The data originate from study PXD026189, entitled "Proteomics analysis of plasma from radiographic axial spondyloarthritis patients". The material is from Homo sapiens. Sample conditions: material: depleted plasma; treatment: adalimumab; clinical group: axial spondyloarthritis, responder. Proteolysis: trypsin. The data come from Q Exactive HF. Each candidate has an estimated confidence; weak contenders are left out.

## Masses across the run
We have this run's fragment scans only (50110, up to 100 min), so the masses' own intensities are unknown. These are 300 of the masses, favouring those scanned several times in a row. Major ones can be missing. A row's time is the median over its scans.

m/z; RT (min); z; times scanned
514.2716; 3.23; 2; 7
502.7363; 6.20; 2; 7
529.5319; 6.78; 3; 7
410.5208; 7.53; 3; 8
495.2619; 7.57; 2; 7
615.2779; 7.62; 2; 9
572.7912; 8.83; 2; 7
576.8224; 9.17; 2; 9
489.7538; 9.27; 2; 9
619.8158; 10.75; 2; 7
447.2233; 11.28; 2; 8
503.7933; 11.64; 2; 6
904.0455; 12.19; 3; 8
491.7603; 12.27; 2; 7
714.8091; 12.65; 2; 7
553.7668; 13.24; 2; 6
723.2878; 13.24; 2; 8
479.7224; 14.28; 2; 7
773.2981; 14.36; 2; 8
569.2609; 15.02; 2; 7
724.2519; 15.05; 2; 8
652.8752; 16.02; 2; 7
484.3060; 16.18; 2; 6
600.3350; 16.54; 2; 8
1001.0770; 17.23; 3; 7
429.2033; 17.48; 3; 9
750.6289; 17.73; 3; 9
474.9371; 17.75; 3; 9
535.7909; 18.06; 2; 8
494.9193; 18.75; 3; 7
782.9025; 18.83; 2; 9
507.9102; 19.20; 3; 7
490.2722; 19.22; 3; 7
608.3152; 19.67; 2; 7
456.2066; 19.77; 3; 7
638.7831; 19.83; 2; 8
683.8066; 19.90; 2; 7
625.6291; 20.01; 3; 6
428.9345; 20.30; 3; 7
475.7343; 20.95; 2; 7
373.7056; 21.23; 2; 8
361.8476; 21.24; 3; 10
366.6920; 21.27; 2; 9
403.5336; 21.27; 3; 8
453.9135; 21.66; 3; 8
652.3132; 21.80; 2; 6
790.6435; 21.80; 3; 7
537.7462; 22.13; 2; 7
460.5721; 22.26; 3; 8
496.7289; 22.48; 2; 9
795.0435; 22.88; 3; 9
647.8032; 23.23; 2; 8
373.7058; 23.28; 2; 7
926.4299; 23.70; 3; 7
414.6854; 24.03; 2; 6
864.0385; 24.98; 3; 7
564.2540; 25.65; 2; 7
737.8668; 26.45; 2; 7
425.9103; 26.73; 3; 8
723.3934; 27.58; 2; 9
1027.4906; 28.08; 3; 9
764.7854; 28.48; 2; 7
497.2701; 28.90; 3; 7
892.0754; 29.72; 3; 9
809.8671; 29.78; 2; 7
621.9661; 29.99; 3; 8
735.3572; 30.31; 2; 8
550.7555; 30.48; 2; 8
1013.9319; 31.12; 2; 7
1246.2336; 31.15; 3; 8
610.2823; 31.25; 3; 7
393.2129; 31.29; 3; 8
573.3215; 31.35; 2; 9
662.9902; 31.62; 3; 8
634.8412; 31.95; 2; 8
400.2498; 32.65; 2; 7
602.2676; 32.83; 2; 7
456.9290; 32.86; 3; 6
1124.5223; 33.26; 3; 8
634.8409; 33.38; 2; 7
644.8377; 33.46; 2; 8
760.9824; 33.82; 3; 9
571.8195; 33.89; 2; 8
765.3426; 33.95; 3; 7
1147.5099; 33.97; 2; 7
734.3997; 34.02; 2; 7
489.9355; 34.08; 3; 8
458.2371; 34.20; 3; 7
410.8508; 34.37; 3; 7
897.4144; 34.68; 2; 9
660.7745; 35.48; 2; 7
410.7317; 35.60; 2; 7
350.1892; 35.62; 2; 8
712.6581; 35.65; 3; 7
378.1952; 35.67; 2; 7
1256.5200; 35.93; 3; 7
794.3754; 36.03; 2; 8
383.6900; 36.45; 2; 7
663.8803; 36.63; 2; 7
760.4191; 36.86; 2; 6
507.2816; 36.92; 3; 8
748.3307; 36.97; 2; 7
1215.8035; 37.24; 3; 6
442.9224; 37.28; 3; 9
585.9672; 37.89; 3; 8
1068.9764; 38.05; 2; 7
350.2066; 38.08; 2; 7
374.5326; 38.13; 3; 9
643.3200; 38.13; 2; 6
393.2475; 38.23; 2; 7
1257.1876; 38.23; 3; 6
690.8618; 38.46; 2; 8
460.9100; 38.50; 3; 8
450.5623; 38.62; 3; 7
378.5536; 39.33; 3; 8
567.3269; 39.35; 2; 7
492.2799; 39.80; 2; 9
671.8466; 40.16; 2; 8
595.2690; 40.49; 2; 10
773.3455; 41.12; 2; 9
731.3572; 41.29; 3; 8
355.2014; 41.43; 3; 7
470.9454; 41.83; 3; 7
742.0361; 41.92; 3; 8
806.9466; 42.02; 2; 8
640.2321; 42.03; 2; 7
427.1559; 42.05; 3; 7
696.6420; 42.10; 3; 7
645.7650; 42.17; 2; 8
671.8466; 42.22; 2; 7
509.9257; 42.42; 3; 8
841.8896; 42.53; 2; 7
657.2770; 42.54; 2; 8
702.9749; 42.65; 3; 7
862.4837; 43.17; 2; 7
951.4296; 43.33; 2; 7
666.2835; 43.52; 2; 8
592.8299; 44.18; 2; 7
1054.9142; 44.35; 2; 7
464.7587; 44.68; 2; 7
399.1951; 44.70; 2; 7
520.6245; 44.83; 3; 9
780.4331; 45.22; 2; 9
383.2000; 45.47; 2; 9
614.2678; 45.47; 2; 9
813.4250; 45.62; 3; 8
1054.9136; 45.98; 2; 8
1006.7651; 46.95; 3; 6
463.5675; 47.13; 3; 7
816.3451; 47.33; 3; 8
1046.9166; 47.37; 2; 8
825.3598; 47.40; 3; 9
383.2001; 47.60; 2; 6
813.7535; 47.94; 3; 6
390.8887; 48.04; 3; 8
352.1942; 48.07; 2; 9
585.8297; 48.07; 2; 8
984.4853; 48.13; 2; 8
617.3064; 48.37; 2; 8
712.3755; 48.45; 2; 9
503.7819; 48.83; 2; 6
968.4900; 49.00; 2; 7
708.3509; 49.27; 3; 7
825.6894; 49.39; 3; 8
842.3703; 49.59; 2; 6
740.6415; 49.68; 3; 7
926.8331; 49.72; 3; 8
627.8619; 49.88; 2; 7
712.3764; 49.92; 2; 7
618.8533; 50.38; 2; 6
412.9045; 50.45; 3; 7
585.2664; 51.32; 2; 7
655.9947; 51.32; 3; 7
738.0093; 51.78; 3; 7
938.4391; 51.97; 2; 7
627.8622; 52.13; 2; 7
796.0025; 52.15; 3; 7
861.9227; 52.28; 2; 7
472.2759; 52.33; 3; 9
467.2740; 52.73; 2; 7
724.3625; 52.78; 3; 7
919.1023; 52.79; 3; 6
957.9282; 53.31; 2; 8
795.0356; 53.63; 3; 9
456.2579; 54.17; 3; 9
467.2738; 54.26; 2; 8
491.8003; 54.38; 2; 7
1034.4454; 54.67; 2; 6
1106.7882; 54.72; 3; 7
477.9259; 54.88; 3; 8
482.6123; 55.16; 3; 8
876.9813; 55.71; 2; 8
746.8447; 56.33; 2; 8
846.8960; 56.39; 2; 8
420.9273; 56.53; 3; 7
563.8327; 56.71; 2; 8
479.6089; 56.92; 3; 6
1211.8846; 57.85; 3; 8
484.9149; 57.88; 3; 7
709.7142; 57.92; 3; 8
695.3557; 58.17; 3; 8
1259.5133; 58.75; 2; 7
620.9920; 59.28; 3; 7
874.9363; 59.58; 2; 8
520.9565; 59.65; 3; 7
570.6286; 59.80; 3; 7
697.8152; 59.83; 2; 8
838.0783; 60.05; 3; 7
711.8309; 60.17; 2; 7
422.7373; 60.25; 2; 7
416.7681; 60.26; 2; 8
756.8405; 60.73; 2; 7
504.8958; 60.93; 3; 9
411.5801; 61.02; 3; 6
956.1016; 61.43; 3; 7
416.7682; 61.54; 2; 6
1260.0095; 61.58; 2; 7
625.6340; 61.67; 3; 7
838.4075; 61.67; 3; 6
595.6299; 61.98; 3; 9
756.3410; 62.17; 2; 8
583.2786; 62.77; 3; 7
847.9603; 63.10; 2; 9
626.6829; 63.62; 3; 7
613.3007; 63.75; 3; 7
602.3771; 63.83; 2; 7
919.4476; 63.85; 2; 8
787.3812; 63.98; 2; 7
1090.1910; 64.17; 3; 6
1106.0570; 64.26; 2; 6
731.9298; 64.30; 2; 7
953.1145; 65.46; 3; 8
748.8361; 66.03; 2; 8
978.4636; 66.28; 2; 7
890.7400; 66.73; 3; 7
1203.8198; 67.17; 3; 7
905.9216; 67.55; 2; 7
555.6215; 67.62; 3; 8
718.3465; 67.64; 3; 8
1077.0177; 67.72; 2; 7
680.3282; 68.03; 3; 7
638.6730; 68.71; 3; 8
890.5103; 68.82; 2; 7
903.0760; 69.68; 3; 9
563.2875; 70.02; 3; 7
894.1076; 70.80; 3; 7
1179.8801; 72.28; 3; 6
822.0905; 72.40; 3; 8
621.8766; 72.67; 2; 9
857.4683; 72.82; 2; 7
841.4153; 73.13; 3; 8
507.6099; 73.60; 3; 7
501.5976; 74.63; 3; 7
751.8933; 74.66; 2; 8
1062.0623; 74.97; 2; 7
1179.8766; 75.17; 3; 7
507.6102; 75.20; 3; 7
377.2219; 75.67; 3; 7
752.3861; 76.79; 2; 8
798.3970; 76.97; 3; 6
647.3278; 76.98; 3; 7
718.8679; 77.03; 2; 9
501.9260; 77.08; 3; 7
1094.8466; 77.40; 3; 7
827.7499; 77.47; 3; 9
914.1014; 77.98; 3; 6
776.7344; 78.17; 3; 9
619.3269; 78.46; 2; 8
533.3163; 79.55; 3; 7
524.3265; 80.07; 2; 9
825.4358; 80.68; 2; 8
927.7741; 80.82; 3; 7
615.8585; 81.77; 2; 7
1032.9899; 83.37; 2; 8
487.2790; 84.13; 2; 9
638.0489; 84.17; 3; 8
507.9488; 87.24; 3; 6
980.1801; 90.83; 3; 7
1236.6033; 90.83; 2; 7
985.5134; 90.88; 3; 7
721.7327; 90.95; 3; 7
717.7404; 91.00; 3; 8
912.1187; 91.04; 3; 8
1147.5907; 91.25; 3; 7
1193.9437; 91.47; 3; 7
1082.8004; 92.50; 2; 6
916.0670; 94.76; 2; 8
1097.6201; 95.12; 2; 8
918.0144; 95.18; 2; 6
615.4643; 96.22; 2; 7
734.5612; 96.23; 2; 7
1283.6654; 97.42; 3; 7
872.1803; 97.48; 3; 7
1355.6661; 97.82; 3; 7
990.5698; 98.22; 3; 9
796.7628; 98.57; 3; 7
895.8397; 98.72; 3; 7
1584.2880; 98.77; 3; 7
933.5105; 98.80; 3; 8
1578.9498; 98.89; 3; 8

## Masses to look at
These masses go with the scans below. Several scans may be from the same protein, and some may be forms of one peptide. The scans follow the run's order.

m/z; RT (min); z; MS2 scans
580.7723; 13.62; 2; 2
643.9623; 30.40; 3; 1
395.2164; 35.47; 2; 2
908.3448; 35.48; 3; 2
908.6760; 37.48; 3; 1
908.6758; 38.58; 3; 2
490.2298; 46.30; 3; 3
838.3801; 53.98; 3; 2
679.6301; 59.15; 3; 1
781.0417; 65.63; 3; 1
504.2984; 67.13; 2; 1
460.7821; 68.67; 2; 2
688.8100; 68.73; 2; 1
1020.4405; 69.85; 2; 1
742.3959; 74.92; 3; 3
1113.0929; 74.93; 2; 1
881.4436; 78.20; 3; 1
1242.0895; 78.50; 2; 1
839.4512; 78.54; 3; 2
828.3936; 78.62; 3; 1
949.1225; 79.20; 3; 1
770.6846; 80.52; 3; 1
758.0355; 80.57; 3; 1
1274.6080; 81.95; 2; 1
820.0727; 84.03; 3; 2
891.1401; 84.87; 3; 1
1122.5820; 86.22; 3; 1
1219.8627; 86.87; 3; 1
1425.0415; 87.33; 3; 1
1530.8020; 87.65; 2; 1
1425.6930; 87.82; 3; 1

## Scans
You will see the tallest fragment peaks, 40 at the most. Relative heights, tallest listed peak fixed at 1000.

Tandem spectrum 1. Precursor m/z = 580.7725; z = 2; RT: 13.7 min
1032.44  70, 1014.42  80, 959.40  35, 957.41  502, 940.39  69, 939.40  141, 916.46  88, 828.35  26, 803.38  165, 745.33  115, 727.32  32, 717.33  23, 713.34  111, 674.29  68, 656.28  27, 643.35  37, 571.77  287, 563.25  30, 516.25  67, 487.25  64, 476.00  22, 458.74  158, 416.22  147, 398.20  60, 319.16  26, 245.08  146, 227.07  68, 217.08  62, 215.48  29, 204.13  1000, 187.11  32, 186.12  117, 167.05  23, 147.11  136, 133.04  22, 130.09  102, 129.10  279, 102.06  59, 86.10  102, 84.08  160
Ions assigned:
147.11	y1 +K
204.13	y2 +G
319.16	y3 +D
416.22	y4 +P
487.25	y5 +A
643.35	y6 +R
803.38	y7 +C[Carbamidomethyl]
916.46	y8 +L
458.74	y8^2+
516.25	y9^2+ +D
245.08	b2 +ED
674.29	b5 +LC[Carbamidomethyl]R
745.33	b6 +A
957.41	b8 +PD
1014.42	b9 +G
129.10	y1-H2O
130.09	y1-NH3
186.12	y2-H2O
187.11	y2-NH3
398.20	y4-H2O
227.07	b2-H2O
656.28	b5-H2O
727.32	b6-H2O
939.40	b8-H2O
940.39	b8-NH3
102.06	a1
217.08	a2
717.33	a6
571.77	prec-H2O^2+
84.08	immonium K-NH3
86.10	immonium L/I
133.04	immonium C(cam)
Proposed sequence: EDLC[Carbamidomethyl]RAPDGK 99%
From: Complement C1q subcomponent subunit A (C1QA, P02745)

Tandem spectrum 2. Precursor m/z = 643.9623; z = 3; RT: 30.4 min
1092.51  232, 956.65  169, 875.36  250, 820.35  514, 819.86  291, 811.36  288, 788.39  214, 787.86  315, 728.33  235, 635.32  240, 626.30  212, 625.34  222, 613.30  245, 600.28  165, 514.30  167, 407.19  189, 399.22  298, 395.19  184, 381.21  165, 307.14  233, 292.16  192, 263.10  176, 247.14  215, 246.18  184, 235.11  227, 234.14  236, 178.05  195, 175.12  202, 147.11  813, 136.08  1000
Ions assigned: nothing assigned
Proposed sequence: no confident match

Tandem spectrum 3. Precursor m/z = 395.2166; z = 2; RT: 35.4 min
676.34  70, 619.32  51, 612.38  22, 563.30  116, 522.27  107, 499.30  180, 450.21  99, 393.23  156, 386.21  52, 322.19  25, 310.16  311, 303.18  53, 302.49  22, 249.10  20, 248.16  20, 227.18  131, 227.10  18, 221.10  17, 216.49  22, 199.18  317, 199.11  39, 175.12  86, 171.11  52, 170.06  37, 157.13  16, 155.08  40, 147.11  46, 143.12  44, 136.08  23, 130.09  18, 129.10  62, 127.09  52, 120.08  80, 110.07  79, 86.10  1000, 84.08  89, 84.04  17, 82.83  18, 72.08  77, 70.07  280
Ions assigned:
175.12	y1 +R
322.19	y2 +F
393.23	y3 +A
522.27	y4 +E
619.32	y5 +P
310.16	y5^2+
676.34	y6 +G
171.11	b2 +LG
143.12	a2
386.21	prec-H2O^2+
127.09	internal GP-CO
155.08	internal GP
199.11	internal PE-CO
227.10	internal PE
70.07	immonium P
84.04	immonium E-H2O
86.10	immonium L/I
120.08	immonium F
Proposed sequence: LGPEAFR 99%
From: Mannosyl-oligosaccharide 1,2-alpha-mannosidase IA (MAN1A1, P33908)

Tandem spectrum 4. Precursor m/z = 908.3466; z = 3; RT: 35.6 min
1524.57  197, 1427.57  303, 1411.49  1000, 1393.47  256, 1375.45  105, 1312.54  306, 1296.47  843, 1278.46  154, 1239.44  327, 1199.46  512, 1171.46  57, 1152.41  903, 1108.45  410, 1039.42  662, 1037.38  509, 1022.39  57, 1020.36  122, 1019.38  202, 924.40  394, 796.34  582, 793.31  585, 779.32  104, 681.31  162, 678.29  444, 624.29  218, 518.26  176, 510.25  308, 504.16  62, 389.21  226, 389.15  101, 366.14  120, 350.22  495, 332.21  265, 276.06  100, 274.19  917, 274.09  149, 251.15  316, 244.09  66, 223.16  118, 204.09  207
Ions assigned:
274.19	y2 +VR
389.21	y3 +D
518.26	y4 +E
678.29	y5 +C[Carbamidomethyl]
793.31	y6 +D
1037.38	y8 +ED
1152.41	y9 +D
1239.44	y10 +S
1296.47	y11 +G
1411.49	y12 +D
1524.57	y13 +L
251.15	b2 +HL
350.22	b3 +V
510.25	b4 +C[Carbamidomethyl]
624.29	b5 +N
681.31	b6 +G
796.34	b7 +D
924.40	b8 +Q
1039.42	b9 +D
1199.46	b10 +C[Carbamidomethyl]
1312.54	b11 +L
1427.57	b12 +D
1019.38	y8-H2O
1020.36	y8-NH3
1278.46	y11-H2O
1393.47	y12-H2O
332.21	b3-H2O
779.32	b7-NH3
1022.39	b9-NH3
223.16	a2
1171.46	a10
244.09	internal DQ
276.06	internal DC[Carbamidomethyl]
389.15	internal DC[Carbamidomethyl]L
Proposed sequence: HLVC[Carbamidomethyl]NGDQDC[Carbamidomethyl]LDGSDEDDC[Carbamidomethyl]EDVR 99%
From: Complement component C8 alpha chain (C8A, P07357)

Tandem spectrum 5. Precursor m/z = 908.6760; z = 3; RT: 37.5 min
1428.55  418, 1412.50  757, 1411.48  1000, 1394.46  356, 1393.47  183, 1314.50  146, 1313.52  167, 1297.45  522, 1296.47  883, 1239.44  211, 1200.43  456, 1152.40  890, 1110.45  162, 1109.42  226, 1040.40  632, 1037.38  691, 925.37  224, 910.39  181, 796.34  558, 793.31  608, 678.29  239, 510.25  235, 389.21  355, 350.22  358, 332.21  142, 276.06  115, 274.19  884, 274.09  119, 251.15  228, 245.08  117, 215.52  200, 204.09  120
Relative to scan 4, the neutral mass is about 0.99 Da heavier. Shared peaks include that scan's y3, y5, y6, y8, y9, y10, y11 and y12. Moved by the same mass: that scan's b8 to 925.37, b9 to 1040.40, b10 to 1200.43, b11 to 1313.52, b12 to 1428.55.
Ions assigned:
274.19	y2 +VR
389.21	y3 +D
678.29	y5 +C[Carbamidomethyl]E
793.31	y6 +D
1037.38	y8 +ED
1152.40	y9 +D
1239.44	y10 +S
1296.47	y11 +G
1411.48	y12 +D
251.15	b2 +HL
350.22	b3 +V
510.25	b4 +C[Carbamidomethyl]
796.34	b7 +NGD
925.37	b8 +Q[Deamidated]
1040.40	b9 +D
1200.43	b10 +C[Carbamidomethyl]
1313.52	b11 +L
1428.55	b12 +D
1393.47	y12-H2O
1394.46	y12-NH3
332.21	b3-H2O
245.08	internal DQ[Deamidated]
276.06	internal DC[Carbamidomethyl]
Proposed sequence: HLVC[Carbamidomethyl]NGDQ[Deamidated]DC[Carbamidomethyl]LDGSDEDDC[Carbamidomethyl]EDVR 95%; HLVC[Carbamidomethyl]N[Deamidated]GDQDC[Carbamidomethyl]LDGSDEDDC[Carbamidomethyl]EDVR 5%
From: Complement component C8 alpha chain (C8A, P07357)

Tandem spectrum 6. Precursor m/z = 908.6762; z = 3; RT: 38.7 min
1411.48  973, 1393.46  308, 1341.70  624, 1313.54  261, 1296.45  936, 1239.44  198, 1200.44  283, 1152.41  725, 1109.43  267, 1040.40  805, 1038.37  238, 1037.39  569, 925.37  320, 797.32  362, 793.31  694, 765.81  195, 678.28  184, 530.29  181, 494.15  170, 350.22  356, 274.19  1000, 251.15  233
The same precursor as scan 5. A modification may sit on another residue here, which would move the fragments between the two sites. The peaks in common include scan 5's y2, y5, y6, y8, y9, y10, y11 and y12.
Ions assigned:
274.19	y2 +VR
678.28	y5 +C[Carbamidomethyl]ED
793.31	y6 +D
1037.39	y8 +ED
1152.41	y9 +D
1239.44	y10 +S
1296.45	y11 +G
1411.48	y12 +D
251.15	b2 +HL
350.22	b3 +V
797.32	b7
925.37	b8 +Q
1040.40	b9 +D
1200.44	b10 +C[Carbamidomethyl]
1313.54	b11 +L
1393.46	y12-H2O
Proposed sequence: HLVC[Carbamidomethyl]N[Deamidated]GDQDC[Carbamidomethyl]LDGSDEDDC[Carbamidomethyl]EDVR 90%
From: Complement component C8 alpha chain (C8A, P07357)

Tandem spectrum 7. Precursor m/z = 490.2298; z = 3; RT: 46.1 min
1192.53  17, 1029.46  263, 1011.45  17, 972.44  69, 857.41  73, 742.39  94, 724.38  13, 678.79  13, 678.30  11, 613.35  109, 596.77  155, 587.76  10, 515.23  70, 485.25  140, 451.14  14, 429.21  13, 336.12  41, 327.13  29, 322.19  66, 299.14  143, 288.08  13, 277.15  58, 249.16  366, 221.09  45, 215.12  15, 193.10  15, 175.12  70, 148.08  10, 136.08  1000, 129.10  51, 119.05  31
Ions assigned:
175.12	y1 +R
322.19	y2 +F
485.25	y3 +Y
613.35	y4 +K
742.39	y5 +E
857.41	y6 +D
429.21	y6^2+
972.44	y7 +D
1029.46	y8 +G
515.23	y8^2+
1192.53	y9 +Y
596.77	y9^2+
678.30	y10^2+ +Y
277.15	b2 +LY
724.38	y5-H2O
1011.45	y8-H2O
587.76	y9-H2O^2+
249.16	a2
193.10	internal YG-CO
221.09	internal YG
288.08	internal GDD
299.14	internal YY-CO
327.13	internal YY
336.12	internal YGD
451.14	internal YGDD
136.08	immonium Y
678.79	y10^2+ iso1
Proposed sequence: LYYGDDEKYFR 99%
From: Complement component C8 alpha chain (C8A, P07357)

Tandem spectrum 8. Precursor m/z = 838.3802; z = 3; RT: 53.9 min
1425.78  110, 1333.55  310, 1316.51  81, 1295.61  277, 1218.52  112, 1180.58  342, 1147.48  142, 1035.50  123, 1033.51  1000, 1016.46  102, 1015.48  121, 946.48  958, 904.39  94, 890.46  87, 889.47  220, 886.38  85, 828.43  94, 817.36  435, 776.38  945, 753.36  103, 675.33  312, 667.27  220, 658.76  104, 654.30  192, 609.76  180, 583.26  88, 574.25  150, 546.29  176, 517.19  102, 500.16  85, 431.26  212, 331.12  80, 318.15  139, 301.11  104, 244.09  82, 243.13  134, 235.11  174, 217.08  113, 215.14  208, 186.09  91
Ions assigned:
431.26	y4
546.29	y5 +D
675.33	y6 +E
776.38	y7 +T
889.47	y8 +L
946.48	y9 +G
1033.51	y10 +S
1180.58	y11 +F
1295.61	y12 +D
318.15	b3 +M[Oxidation]GI
583.26	b5 +QH
654.30	b6 +A
817.36	b7 +Y
904.39	b8 +S
1147.48	b10 +EN
574.25	b10^2+
1218.52	b11 +A
609.76	b11^2+
1333.55	b12 +D
667.27	b12^2+
886.38	b8-H2O
1316.51	b12-NH3
658.76	b12-NH3^2+
186.09	internal NA
215.14	internal LT
217.08	internal SE
235.11	internal AY
244.09	internal EN
301.11	internal NAD
331.12	internal SEN
Proposed sequence: M[Oxidation]GIQHAYSENADFSGLTEDNGLK 99%
From: Thyroxine-binding globulin (SERPINA7, P05543)

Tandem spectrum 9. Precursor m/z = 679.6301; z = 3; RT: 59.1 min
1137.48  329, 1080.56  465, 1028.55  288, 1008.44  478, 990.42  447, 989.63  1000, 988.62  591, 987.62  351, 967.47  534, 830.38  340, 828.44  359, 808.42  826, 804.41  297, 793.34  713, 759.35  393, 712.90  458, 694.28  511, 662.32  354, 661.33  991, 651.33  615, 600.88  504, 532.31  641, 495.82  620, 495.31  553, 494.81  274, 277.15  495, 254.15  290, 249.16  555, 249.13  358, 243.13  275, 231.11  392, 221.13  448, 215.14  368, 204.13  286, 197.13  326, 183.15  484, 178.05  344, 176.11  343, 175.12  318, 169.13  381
Ions assigned:
175.12	y1 +R
759.35	y7
830.38	y8 +A
990.42	y9 +C[Carbamidomethyl]
1137.48	y10 +F
249.13	b2 +FT
231.11	b2-H2O
221.13	a2
Proposed sequence: FTIYNNM[Oxidation]FC[Carbamidomethyl]AGFHEGGR 90%
From: Coagulation factor IX (F9, P00740)

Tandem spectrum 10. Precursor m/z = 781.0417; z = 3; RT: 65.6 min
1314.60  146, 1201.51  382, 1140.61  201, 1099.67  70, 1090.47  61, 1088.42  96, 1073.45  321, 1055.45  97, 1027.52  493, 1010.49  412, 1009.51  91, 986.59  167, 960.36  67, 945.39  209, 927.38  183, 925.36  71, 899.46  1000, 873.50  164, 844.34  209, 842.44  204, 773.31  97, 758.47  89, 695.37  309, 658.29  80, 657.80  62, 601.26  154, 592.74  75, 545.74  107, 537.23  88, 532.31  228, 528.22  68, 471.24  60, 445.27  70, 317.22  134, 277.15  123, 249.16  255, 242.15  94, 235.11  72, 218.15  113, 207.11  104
Ions assigned:
218.15	y2 +AK
317.22	y3 +V
445.27	y4 +Q
532.31	y5 +S
695.37	y6 +Y
842.44	y7 +F
899.46	y8 +G
1027.52	y9 +Q
1140.61	y10 +L
277.15	b2 +IY
658.29	b5 +EDH
773.31	b6 +D
844.34	b7 +A
945.39	b8 +T
1073.45	b9 +Q
537.23	b9^2+
1201.51	b10 +Q
601.26	b10^2+
1314.60	b11 +L
657.80	b11^2+
1009.51	y9-H2O
1010.49	y9-NH3
927.38	b8-H2O
1055.45	b9-H2O
528.22	b9-H2O^2+
592.74	b10-NH3^2+
249.16	a2
242.15	internal QL
Proposed sequence: IYEDHDATQQLQGFYSQVAK 90%

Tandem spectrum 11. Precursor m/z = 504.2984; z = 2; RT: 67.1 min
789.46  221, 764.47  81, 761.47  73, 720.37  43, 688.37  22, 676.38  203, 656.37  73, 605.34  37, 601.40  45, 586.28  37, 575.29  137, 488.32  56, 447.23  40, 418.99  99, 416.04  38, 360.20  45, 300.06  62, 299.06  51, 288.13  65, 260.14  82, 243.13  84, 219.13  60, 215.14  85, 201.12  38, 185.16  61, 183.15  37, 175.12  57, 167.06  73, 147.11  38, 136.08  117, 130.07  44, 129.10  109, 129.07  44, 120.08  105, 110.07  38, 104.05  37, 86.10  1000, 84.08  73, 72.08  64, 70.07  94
Ions assigned:
219.13	y2 +LS
605.34	b5
676.38	b6 +A
789.46	b7 +L
201.12	y2-H2O
215.14	internal TI
86.10	immonium L/I
136.08	immonium Y
Proposed sequence: RYTIAALLS 50%
From: Transthyretin (TTR, P02766), if the peptide is right

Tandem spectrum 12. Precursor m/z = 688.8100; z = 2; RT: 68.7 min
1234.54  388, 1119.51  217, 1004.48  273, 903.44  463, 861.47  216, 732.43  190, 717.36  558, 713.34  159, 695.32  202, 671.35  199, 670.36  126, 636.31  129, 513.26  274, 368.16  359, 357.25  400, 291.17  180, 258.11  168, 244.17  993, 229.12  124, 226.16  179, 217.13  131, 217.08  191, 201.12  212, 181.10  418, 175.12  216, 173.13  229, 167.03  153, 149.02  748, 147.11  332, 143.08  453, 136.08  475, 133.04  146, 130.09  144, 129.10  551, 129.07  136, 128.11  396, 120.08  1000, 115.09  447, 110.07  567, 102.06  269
Ions assigned:
147.11	y1 +K
717.36	y7
903.44	y8 +W
1004.48	y9 +T
1119.51	y10 +D
1234.54	y11 +D
143.08	b2 +AA
258.11	b3 +D
129.10	y1-H2O
130.09	y1-NH3
115.09	a2
120.08	immonium F
Proposed sequence: AADDTWE[Dehydrated]PFASGK 75%; AADDTWEPFAS[Dehydrated]GK 10%
From: Transthyretin (TTR, P02766)

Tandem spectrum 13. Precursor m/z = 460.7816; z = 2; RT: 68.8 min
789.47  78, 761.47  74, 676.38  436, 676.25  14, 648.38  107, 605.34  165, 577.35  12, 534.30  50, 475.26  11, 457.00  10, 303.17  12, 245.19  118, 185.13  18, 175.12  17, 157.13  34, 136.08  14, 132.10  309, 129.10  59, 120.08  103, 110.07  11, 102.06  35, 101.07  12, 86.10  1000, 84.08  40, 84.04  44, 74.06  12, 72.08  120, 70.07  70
Ions assigned:
132.10	y1 +L
245.19	y2 +L
534.30	b4
605.34	b5 +A
303.17	b5^2+
676.38	b6 +A
789.47	b7 +L
577.35	a5
648.38	a6
761.47	a7
157.13	internal IA-CO
185.13	internal IA
74.06	immonium T
86.10	immonium L/I
136.08	immonium Y
Proposed sequence: RYTIAALL 95%
From: Transthyretin (TTR, P02766)

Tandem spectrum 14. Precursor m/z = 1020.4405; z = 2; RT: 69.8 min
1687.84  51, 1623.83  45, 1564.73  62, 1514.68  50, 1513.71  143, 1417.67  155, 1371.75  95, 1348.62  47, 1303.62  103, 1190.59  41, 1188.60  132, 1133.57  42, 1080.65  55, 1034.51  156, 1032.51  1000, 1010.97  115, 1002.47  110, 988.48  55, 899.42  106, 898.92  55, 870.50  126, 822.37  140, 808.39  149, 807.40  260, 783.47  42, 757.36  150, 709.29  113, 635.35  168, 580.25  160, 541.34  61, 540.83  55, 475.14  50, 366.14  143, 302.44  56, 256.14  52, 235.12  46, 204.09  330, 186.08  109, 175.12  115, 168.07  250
Ions assigned:
175.12	y1 +R
580.25	y5
709.29	y6 +E
822.37	y7 +L
1032.51	y9 +PI
1188.60	y11 +GV
1303.62	y12 +N[Deamidated]
1417.67	y13 +N
1564.73	y14 +F
475.14	b4
Proposed sequence: C[Carbamidomethyl]GPC[Carbamidomethyl]FNN[Deamidated]GVPILEGTSC[Carbamidomethyl]R at M+1 90%
From: Complement component C8 alpha chain (C8A, P07357)

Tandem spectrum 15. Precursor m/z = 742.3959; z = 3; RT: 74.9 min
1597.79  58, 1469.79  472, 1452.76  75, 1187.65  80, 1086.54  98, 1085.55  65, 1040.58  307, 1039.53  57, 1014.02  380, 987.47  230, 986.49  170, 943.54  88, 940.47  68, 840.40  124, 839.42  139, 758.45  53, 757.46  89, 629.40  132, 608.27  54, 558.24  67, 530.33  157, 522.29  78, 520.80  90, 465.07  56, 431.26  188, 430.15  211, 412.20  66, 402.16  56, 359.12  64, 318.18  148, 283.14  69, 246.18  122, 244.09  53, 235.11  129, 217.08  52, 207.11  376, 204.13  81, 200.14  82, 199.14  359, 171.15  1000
Ions assigned:
204.13	y2 +GK
318.18	y3 +N
431.26	y4 +L
530.33	y5 +V
629.40	y6 +V
757.46	y7 +Q
943.54	y8 +W
1040.58	y9 +P
520.80	y9^2+
1187.65	y10 +F
1469.79	y13 +PGQ
1014.02	y19^2+
199.14	b2 +VV
1452.76	y13-NH3
839.42	b16-H2O^2+
171.15	a2
200.14	internal AK
244.09	internal GGE
283.14	internal PGQ
359.12	internal GGED
412.20	internal PWQ
Proposed sequence: VVGGEDAKPGQFPWQVVLNGK 99%
From: Coagulation factor IX (F9, P00740)

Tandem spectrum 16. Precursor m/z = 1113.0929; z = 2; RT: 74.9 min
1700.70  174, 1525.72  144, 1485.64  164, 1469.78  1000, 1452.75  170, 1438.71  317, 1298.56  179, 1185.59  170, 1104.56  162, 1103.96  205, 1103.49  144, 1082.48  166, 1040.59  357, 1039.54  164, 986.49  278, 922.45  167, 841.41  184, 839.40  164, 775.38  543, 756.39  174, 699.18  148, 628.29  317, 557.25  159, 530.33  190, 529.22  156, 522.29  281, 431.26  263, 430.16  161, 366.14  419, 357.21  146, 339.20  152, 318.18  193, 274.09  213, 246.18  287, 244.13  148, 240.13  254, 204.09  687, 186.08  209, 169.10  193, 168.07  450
The same neutral mass as scan 15, in a different charge state and at about the same time. Shared peaks include that scan's y3, y4, y5, y9 and y13.
Ions assigned:
318.18	y3 +NGK
431.26	y4 +L
530.33	y5 +V
1040.59	y9
1469.78	y13
557.25	b6
628.29	b7 +A
756.39	b8 +K
1185.59	b12
1452.75	y13-NH3
Proposed sequence: VVGGEDAKPGQFPWQVVLNGK 90%
From: Coagulation factor IX (F9, P00740)

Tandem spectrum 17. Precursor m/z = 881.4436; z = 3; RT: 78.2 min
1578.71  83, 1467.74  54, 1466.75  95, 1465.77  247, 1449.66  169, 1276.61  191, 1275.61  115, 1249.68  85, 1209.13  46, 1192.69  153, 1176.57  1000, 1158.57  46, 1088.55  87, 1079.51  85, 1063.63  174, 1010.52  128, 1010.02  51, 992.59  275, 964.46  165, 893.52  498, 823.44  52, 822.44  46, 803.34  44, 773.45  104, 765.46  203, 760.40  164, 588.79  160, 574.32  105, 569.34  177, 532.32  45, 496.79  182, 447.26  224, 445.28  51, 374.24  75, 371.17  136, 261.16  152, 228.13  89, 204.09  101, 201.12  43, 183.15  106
Ions assigned:
261.16	y3 +GGK
374.24	y4 +L
445.28	y5 +A
574.32	y6 +E
760.40	y7 +W
1079.51	y10 +DGF
1176.57	y11 +P
588.79	y11^2+
1449.66	y14 +GSE
1578.71	y15 +E
569.34	b5
765.46	b7 +PV
893.52	b8 +Q
447.26	b8^2+
992.59	b9 +V
496.79	b9^2+
1063.63	b10 +A
532.32	b10^2+
1249.68	b12 +EG
1465.77	b14 +SE
1158.57	y11-H2O
228.13	internal VQ
Proposed sequence: VLRAQ[Deamidated]PVQVAEGSEPDGFWEALGGK at M+1 90%
From: Gelsolin (GSN, P06396)

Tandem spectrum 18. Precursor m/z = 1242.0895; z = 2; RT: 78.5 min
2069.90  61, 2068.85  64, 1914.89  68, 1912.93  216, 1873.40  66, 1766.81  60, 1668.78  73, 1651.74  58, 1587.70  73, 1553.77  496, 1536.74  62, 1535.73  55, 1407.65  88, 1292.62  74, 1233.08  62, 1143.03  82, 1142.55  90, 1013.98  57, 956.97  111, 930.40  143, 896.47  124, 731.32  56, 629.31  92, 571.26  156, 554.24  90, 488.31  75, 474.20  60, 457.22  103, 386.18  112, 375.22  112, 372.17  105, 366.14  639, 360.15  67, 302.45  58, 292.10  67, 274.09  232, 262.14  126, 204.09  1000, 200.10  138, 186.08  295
Ions assigned:
262.14	y2 +DK
375.22	y3 +I
488.31	y4 +L
896.47	y8
1553.77	y14
1668.78	y15 +D
1912.93	y17 +PF
956.97	y17^2+
1013.98	y18^2+ +N
1142.55	y20^2+ +WA
200.10	b2 +AQ
386.18	b3 +W
457.22	b4 +A
571.26	b5 +N
930.40	b8 +PFD
1587.70	b14
1535.73	y14-H2O
1536.74	y14-NH3
554.24	b5-NH3
1233.08	prec-H2O^2+
360.15	internal PFD
372.17	internal WAN
474.20	internal NPFD
Proposed sequence: AQWANPFDPSKTEDSSSFLIDK 90%
From: Thyroxine-binding globulin (SERPINA7, P05543)

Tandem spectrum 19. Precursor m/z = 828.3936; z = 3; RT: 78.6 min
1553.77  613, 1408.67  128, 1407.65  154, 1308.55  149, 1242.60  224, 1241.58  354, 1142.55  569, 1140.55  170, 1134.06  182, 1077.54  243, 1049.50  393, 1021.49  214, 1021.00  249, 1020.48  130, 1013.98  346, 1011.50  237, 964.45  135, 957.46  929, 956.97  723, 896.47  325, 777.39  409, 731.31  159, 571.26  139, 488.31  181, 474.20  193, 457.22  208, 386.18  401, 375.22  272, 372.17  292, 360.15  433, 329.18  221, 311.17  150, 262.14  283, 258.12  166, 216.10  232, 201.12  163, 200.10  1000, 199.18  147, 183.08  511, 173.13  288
The same neutral mass as scan 18, at another charge and at about the same time. The peaks in common include that scan's y2, y3, y4, y8, y14, y17^2+, y18^2+ and y20^2+.
Ions assigned:
262.14	y2 +DK
375.22	y3 +I
488.31	y4 +L
896.47	y8
1011.50	y9 +D
1140.55	y10 +E
1241.58	y11 +T
1553.77	y14 +PSK
777.39	y14^2+
956.97	y17^2+ +PFD
1013.98	y18^2+ +N
1049.50	y19^2+ +A
1142.55	y20^2+ +W
200.10	b2 +AQ
386.18	b3 +W
457.22	b4 +A
571.26	b5 +N
1242.60	b11
183.08	b2-NH3
258.12	internal WA
360.15	internal PFD
372.17	internal WAN
474.20	internal NPFD
957.46	y17^2+ iso1
Proposed sequence: AQWANPFDPSKTEDSSSFLIDK 99%
From: Thyroxine-binding globulin (SERPINA7, P05543)

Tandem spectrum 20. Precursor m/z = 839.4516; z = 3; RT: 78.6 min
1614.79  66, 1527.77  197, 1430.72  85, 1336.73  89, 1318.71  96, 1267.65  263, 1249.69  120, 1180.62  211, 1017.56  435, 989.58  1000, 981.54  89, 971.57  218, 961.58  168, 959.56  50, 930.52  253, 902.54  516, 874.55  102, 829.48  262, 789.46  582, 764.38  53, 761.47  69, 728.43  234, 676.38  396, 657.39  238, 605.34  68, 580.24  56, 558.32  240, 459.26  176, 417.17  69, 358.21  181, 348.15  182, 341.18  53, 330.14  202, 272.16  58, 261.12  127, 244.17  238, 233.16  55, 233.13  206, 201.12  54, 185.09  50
Relative to scan 13, the neutral mass is about 1595.78 Da heavier. The peaks in common include scan 13's b5, b6 and b7.
Ions assigned:
244.17	y2 +PK
358.21	y3 +N
459.26	y4 +T
558.32	y5 +V
657.39	y6 +V
728.43	y7 +A
829.48	y8 +T
930.52	y9 +T
1017.56	y10 +S
1180.62	y11 +Y
1267.65	y12 +S
1430.72	y13 +Y
1527.77	y14 +P
1614.79	y15 +S
605.34	b5
676.38	b6 +A
789.46	b7 +L
902.54	b8 +L
989.58	b9 +S
1249.69	b11 +PY
1336.73	b12 +S
341.18	y3-NH3
971.57	b9-H2O
1318.71	b12-H2O
761.47	a7
874.55	a8
961.58	a9
185.09	internal SP
201.12	internal LS
233.13	internal PY-CO
261.12	internal PY
272.16	internal TAV
330.14	internal SPY-H2O
348.15	internal SPY
Proposed sequence: RYTIAALLSPYSYSTTAVVTNPK 99%
From: Transthyretin (TTR, P02766)

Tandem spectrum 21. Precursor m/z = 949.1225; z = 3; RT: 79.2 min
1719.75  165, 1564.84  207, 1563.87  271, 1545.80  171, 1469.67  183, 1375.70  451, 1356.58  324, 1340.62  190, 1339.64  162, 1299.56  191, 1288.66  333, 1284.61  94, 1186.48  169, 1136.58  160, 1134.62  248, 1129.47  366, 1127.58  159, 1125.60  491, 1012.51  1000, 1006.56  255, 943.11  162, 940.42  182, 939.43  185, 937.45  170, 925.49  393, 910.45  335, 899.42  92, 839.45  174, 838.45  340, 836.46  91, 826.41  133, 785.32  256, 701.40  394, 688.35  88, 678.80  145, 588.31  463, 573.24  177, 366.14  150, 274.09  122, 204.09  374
Ions assigned:
588.31	y5
701.40	y6 +I
838.45	y7 +H
925.49	y8 +S
1012.51	y9 +S
1125.60	y10 +L
1288.66	y11 +Y
1375.70	y12 +S
688.35	y12^2+
1545.80	y14 +GL
1136.58	y21^2+
910.45	y24^3+ +WRD
573.24	b4
785.32	b6 +PD
1129.47	b9 +QTD
1186.48	b10 +G
1299.56	b11 +L
1356.58	b12 +G
678.80	b12^2+
1469.67	b13 +L
1719.75	b15 +SY
1127.58	y21-H2O^2+
943.11	prec-NH3^3+
Proposed sequence: N[Deamidated]WRDPDQTDGLGLSYLSSHIANVER at M+1 90%
From: Gelsolin (GSN, P06396)

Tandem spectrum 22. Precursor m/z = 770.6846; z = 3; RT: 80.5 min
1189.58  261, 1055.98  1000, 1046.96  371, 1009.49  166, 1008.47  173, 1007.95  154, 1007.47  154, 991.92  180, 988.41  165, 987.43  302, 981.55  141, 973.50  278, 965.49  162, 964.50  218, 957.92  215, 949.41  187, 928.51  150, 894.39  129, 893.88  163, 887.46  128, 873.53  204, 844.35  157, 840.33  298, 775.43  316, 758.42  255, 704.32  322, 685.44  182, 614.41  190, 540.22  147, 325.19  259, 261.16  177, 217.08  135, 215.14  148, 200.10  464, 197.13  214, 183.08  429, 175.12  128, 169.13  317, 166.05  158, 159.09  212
Ions assigned:
261.16	y3 +GGK
964.50	y9
844.35	y16^2+
893.88	y17^2+ +V
957.92	y18^2+ +Q
1007.47	y19^2+ +V
1055.98	y20^2+ +P
704.32	y20^3+
200.10	b2 +AQ
949.41	y18-NH3^2+
1046.96	y20-H2O^2+
183.08	b2-NH3
325.19	internal QPV
159.09	immonium W
Proposed sequence: AQPVQVAEGSEPDGFWEALGGK + a potassium ion in place of a proton (+37.956 Da) (site open) 40%
From: Gelsolin (GSN, P06396), if the peptide is right

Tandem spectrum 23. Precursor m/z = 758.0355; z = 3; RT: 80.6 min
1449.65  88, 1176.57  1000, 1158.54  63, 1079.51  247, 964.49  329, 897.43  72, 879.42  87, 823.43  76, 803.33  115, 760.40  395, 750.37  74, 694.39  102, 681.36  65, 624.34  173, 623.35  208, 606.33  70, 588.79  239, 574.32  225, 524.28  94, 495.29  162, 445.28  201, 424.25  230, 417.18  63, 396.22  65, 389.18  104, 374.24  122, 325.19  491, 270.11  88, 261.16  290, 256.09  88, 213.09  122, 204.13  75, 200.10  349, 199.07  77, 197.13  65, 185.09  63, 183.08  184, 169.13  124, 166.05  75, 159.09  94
Ions assigned:
204.13	y2 +GK
261.16	y3 +G
374.24	y4 +L
445.28	y5 +A
574.32	y6 +E
760.40	y7 +W
964.49	y9 +GF
1079.51	y10 +D
1176.57	y11 +P
588.79	y11^2+
1449.65	y14 +GSE
200.10	b2 +AQ
396.22	b4 +PV
524.28	b5 +Q
623.35	b6 +V
694.39	b7 +A
823.43	b8 +E
183.08	b2-NH3
606.33	b6-NH3
169.13	internal PV-CO
185.09	internal PD-CO
197.13	internal PV
213.09	internal PD
270.11	internal PDG
325.19	internal QPV
417.18	internal PDGF
424.25	internal PVQV
495.29	internal PVQVA
159.09	immonium W
Proposed sequence: AQPVQVAEGSEPDGFWEALGGK 99%
From: Gelsolin (GSN, P06396)

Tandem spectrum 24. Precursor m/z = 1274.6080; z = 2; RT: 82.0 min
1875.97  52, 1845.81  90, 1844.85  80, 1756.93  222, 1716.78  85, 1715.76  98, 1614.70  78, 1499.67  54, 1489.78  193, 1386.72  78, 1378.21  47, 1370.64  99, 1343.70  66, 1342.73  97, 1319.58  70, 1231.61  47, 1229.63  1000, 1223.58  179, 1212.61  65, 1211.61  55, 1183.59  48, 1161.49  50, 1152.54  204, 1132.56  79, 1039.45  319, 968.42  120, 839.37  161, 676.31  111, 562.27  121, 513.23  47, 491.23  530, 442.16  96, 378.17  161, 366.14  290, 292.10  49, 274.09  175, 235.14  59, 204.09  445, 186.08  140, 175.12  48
Ions assigned:
175.12	y1 +R
1229.63	y11
1489.78	y13 +FL
1756.93	y16 +PGI
1319.58	b12
1211.61	y11-H2O
1212.61	y11-NH3
Proposed sequence: SC[Carbamidomethyl]DVESNPGIFLPPGTQAEFNLR 90%
From: Sex hormone-binding globulin (SHBG, P04278)

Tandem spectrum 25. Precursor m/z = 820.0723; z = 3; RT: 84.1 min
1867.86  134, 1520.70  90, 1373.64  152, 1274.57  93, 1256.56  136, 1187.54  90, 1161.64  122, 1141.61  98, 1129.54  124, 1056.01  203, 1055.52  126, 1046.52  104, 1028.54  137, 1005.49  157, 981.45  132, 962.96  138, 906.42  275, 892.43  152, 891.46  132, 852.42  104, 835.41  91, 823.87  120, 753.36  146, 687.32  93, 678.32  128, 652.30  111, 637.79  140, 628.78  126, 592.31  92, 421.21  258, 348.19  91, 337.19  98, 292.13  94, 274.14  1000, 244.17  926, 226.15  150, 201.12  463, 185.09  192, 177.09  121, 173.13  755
Ions assigned:
177.09	y2 +SA
274.14	y3 +P
421.21	y4 +F
1187.54	b11
1274.57	b12 +S
637.79	b12^2+
1373.64	b13 +V
687.32	b13^2+
1520.70	b14 +F
906.42	b17^2+ +SGF
962.96	b18^2+ +L
1256.56	b12-H2O
628.78	b12-H2O^2+
678.32	b13-H2O^2+
823.87	b16-H2O^2+
292.13	internal FSG
Proposed sequence: KGHIYQ[Deamidated]GSEADSVFSGFLIFPSA 75%
From: Complement C1q subcomponent subunit A (C1QA, P02745), if the peptide is right

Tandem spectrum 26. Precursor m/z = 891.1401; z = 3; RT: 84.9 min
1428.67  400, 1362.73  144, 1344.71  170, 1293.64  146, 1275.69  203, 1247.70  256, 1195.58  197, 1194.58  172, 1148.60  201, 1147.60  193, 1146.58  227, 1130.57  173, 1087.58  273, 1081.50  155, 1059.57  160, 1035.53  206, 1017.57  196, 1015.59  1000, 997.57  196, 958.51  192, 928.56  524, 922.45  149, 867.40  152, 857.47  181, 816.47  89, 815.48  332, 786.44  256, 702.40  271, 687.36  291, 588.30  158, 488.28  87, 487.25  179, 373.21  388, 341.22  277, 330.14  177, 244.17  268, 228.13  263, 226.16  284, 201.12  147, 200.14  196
Ions assigned: nothing assigned
Proposed sequence: not identified

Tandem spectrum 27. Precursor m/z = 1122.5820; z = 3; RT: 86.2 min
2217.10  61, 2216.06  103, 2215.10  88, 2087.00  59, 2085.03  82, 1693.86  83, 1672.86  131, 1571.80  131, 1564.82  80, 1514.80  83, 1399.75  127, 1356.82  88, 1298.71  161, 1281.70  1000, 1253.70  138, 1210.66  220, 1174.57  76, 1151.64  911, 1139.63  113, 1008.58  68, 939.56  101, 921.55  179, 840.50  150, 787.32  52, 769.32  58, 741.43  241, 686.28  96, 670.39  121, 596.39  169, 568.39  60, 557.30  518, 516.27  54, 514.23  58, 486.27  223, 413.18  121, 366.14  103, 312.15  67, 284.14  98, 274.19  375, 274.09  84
Ions assigned:
274.19	y2 +VR
486.27	y4 +PD
557.30	y5 +A
670.39	y6 +I
741.43	y7 +A
840.50	y8 +V
939.56	y9 +V
1151.64	y11 +PD
1298.71	y12 +F
1399.75	y13 +T
1514.80	y14 +D
1571.80	y15 +G
1672.86	y16 +T
2085.03	y19 +PWE
596.39	b5
921.55	b8 +PLD
1008.58	b9 +S
1139.63	b10 +M
1210.66	b11 +A
1281.70	b12 +A
1564.82	b14 +PW
1693.86	b15 +E
2215.10	b20
568.39	a5
1253.70	a12
284.14	internal PW
312.15	internal PDV
413.18	internal PWE
514.23	internal PWET
686.28	internal PWETGD
Proposed sequence: RVINLPLDSMAAPWETGDTFPDVVAIAPDVR 99%
From: N-acetylmuramoyl-L-alanine amidase (PGLYRP2, Q96PD5)

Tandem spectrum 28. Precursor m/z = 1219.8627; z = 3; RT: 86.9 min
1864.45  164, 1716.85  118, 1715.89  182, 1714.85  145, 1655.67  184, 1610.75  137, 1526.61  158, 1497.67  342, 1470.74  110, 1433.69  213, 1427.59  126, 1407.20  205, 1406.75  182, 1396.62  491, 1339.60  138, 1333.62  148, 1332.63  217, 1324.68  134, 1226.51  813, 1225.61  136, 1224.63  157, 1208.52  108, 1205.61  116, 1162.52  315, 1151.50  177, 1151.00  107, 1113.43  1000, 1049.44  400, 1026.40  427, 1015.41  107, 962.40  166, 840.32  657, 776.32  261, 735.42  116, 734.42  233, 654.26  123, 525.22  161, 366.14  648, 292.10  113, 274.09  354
Ions assigned:
525.22	y4
654.26	y5 +E
840.32	y7 +GE
1026.40	y8 +W
1113.43	y9 +S
1226.51	y10 +I
1339.60	y11 +I
1396.62	y12 +G
1497.67	y13 +T
1610.75	y14 +L
1526.61	b15
1655.67	b16 +E
776.32	y7-CH4SO
962.40	y8-CH4SO
1049.44	y9-CH4SO
1162.52	y10-CH4SO
1015.41	b20-H2O^2+
Proposed sequence: DSC[Carbamidomethyl]QGDSGGPHVTEVEGTSFLTGIISWGEEC[Carbamidomethyl]AM[Oxidation]K 90%
From: Coagulation factor IX (F9, P00740)

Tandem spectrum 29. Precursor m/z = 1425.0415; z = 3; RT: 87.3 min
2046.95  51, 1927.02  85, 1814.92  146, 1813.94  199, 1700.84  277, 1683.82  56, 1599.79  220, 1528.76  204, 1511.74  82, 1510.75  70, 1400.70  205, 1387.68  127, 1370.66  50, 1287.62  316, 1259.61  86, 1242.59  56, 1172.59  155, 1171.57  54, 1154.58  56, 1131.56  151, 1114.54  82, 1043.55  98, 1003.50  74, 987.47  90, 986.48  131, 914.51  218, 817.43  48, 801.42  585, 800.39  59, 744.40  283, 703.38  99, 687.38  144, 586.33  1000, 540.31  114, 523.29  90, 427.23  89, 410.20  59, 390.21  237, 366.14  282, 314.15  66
Ions assigned:
390.21	y3 +QSR
586.33	y5 +PV
687.38	y6 +T
744.40	y7 +G
801.42	y8 +G
914.51	y9 +L
1043.55	y10 +E
1172.59	y11 +E
1287.62	y12 +D
1400.70	y13 +L
1528.76	y14 +Q
1599.79	y15 +A
800.39	y15^2+
1700.84	y16 +T
1813.94	y17 +L
1927.02	y18 +I
314.15	b3 +QGQ
427.23	b4 +I
540.31	b5 +I
703.38	b6 +Y
1003.50	b8 +NW
1131.56	b9 +Q
1259.61	b11 +GA
1387.68	b12 +Q
2046.95	b18
1154.58	y11-H2O
1510.75	y14-H2O
1511.74	y14-NH3
1683.82	y16-NH3
410.20	b4-NH3
523.29	b5-NH3
986.48	b8-NH3
1114.54	b9-NH3
1242.59	b11-NH3
1370.66	b12-NH3
Proposed sequence: QGQIIYNWQGAQSTQDEVAASAILTAQLDEELGGTPVQSR 99%
From: Gelsolin (GSN, P06396)

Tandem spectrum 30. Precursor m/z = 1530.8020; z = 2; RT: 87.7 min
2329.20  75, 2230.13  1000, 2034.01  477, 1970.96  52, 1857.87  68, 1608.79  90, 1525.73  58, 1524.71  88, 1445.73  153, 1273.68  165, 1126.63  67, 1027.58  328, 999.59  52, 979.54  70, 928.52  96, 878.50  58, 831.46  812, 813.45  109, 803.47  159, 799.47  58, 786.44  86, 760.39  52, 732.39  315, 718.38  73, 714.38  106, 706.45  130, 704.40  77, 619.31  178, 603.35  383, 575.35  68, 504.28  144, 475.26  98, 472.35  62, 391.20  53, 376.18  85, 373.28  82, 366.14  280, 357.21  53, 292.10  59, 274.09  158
Ions assigned:
373.28	y3 +ILK
472.35	y4 +V
706.45	y6 +AY
878.50	y8 +GD
979.54	y9 +T
1273.68	y11 +FF
1445.73	y13 +GD
1608.79	y14 +Y
2034.01	y18
2230.13	y20 +PV
2329.20	y21 +V
357.21	b3 +VEK
504.28	b4 +F
619.31	b5 +D
732.39	b6 +L
831.46	b7 +V
928.52	b8 +P
1027.58	b9 +V
803.47	y7-H2O
714.38	b6-H2O
813.45	b7-H2O
704.40	a6
999.59	a9
376.18	internal FDL
391.20	internal KFD
475.26	internal FDLV
Proposed sequence: VEKFDLVPVPTNLYGDFFTGDAYVILK 99%
From: Gelsolin (GSN, P06396)

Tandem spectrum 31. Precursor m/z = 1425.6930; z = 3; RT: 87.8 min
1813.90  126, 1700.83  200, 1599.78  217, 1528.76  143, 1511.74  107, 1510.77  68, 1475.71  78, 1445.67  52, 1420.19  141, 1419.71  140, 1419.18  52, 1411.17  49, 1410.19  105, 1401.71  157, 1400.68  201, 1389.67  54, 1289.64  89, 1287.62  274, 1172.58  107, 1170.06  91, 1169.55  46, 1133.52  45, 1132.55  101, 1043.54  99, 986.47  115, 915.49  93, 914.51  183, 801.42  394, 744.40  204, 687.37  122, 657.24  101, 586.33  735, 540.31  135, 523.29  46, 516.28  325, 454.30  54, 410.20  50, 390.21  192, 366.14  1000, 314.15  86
Ions assigned:
390.21	y3 +QSR
586.33	y5 +PV
687.37	y6 +T
744.40	y7 +G
801.42	y8 +G
914.51	y9 +L
1043.54	y10 +E
1172.58	y11 +E
1287.62	y12 +D
1400.68	y13 +L
1528.76	y14 +Q
1599.78	y15 +A
1700.83	y16 +T
1813.90	y17 +L
314.15	b3 +QGQ
540.31	b5 +II
1132.55	b9
1510.77	y14-H2O
1511.74	y14-NH3
410.20	b4-NH3
523.29	b5-NH3
986.47	b8-NH3
1419.71	prec-H2O^3+
Proposed sequence: QGQIIYNWQ[Deamidated]GAQ[Deamidated]STQDEVAASAILTAQLDEELGGTPVQSR 15%; QGQIIYNWQ[Deamidated]GAQSTQ[Deamidated]DEVAASAILTAQLDEELGGTPVQSR 15%; QGQIIYN[Deamidated]WQ[Deamidated]GAQSTQDEVAASAILTAQLDEELGGTPVQSR 15%; QGQIIYN[Deamidated]WQGAQ[Deamidated]STQDEVAASAILTAQLDEELGGTPVQSR 10%
From: Gelsolin (GSN, P06396), if the peptide is right

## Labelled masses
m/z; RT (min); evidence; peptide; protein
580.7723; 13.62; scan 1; EDLC[Carbamidomethyl]RAPDGK; C1QA
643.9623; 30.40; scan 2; no label; -
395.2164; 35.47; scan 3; LGPEAFR; MAN1A1
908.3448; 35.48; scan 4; HLVC[Carbamidomethyl]NGDQDC[Carbamidomethyl]LDGSDEDDC[Carbamidomethyl]EDVR; C8A
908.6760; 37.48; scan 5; HLVC[Carbamidomethyl]NGDQ[Deamidated]DC[Carbamidomethyl]LDGSDEDDC[Carbamidomethyl]EDVR (site uncertain); C8A
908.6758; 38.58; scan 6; HLVC[Carbamidomethyl]N[Deamidated]GDQDC[Carbamidomethyl]LDGSDEDDC[Carbamidomethyl]EDVR; C8A
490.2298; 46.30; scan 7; LYYGDDEKYFR; C8A
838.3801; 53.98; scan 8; M[Oxidation]GIQHAYSENADFSGLTEDNGLK; SERPINA7
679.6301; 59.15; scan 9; FTIYNNM[Oxidation]FC[Carbamidomethyl]AGFHEGGR; F9
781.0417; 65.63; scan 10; IYEDHDATQQLQGFYSQVAK; -
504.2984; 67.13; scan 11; RYTIAALLS (only a guess); TTR, if the peptide is right
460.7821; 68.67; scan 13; RYTIAALL; TTR
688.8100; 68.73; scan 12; AADDTWE[Dehydrated]PFASGK (site uncertain); TTR
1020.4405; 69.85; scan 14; C[Carbamidomethyl]GPC[Carbamidomethyl]FNN[Deamidated]GVPILEGTSC[Carbamidomethyl]R at M+1; C8A
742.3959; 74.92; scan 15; VVGGEDAKPGQFPWQVVLNGK; F9
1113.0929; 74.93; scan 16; VVGGEDAKPGQFPWQVVLNGK; F9
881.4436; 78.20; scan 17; VLRAQ[Deamidated]PVQVAEGSEPDGFWEALGGK at M+1; GSN
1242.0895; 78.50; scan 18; AQWANPFDPSKTEDSSSFLIDK; SERPINA7
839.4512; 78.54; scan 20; RYTIAALLSPYSYSTTAVVTNPK; TTR
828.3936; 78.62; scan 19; AQWANPFDPSKTEDSSSFLIDK; SERPINA7
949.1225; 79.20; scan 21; N[Deamidated]WRDPDQTDGLGLSYLSSHIANVER at M+1; GSN
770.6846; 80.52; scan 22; AQPVQVAEGSEPDGFWEALGGK with a potassium ion in place of a proton (+37.956 Da); the site is not settled (only a guess); GSN, if the peptide is right
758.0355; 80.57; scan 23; AQPVQVAEGSEPDGFWEALGGK; GSN
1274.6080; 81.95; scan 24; SC[Carbamidomethyl]DVESNPGIFLPPGTQAEFNLR; SHBG
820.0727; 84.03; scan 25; KGHIYQ[Deamidated]GSEADSVFSGFLIFPSA (uncertain); C1QA, if the peptide is right
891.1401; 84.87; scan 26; no label; -
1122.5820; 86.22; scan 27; RVINLPLDSMAAPWETGDTFPDVVAIAPDVR; PGLYRP2
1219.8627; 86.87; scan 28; DSC[Carbamidomethyl]QGDSGGPHVTEVEGTSFLTGIISWGEEC[Carbamidomethyl]AM[Oxidation]K; F9
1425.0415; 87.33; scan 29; QGQIIYNWQGAQSTQDEVAASAILTAQLDEELGGTPVQSR; GSN
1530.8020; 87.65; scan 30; VEKFDLVPVPTNLYGDFFTGDAYVILK; GSN
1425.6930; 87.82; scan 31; QGQIIYNWQ[Deamidated]GAQ[Deamidated]STQDEVAASAILTAQLDEELGGTPVQSR (only a guess); GSN, if the peptide is right

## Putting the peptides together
- Scans 4, 5, 6, 7 and 14: 3 peptides of Complement component C8 alpha chain (C8A, P07357). These scans cover residues 112-134, 197-207 and 499-516 of its 584 residues.
- Scans 8, 18 and 19: 2 peptides of Thyroxine-binding globulin (SERPINA7, P05543). These scans cover residues 208-229 and 323-345 of its 415 residues.
- Scans 9, 15, 16 and 28: 3 peptides of Coagulation factor IX (F9, P00740). These scans cover residues 227-247 and 388-438 of its 461 residues.
- Scans 12, 13 and 20: 3 peptides of Transthyretin (TTR, P02766). These scans cover residues 56-68 and 124-146 of its 147 residues. Scan 11 may belong here too.
- Scans 17, 21, 23, 29 and 30: 5 peptides of Gelsolin (GSN, P06396). These scans cover residues 73-99, 395-419, 486-525 and 624-648 of its 782 residues. Scans 22 and 31 may belong here too.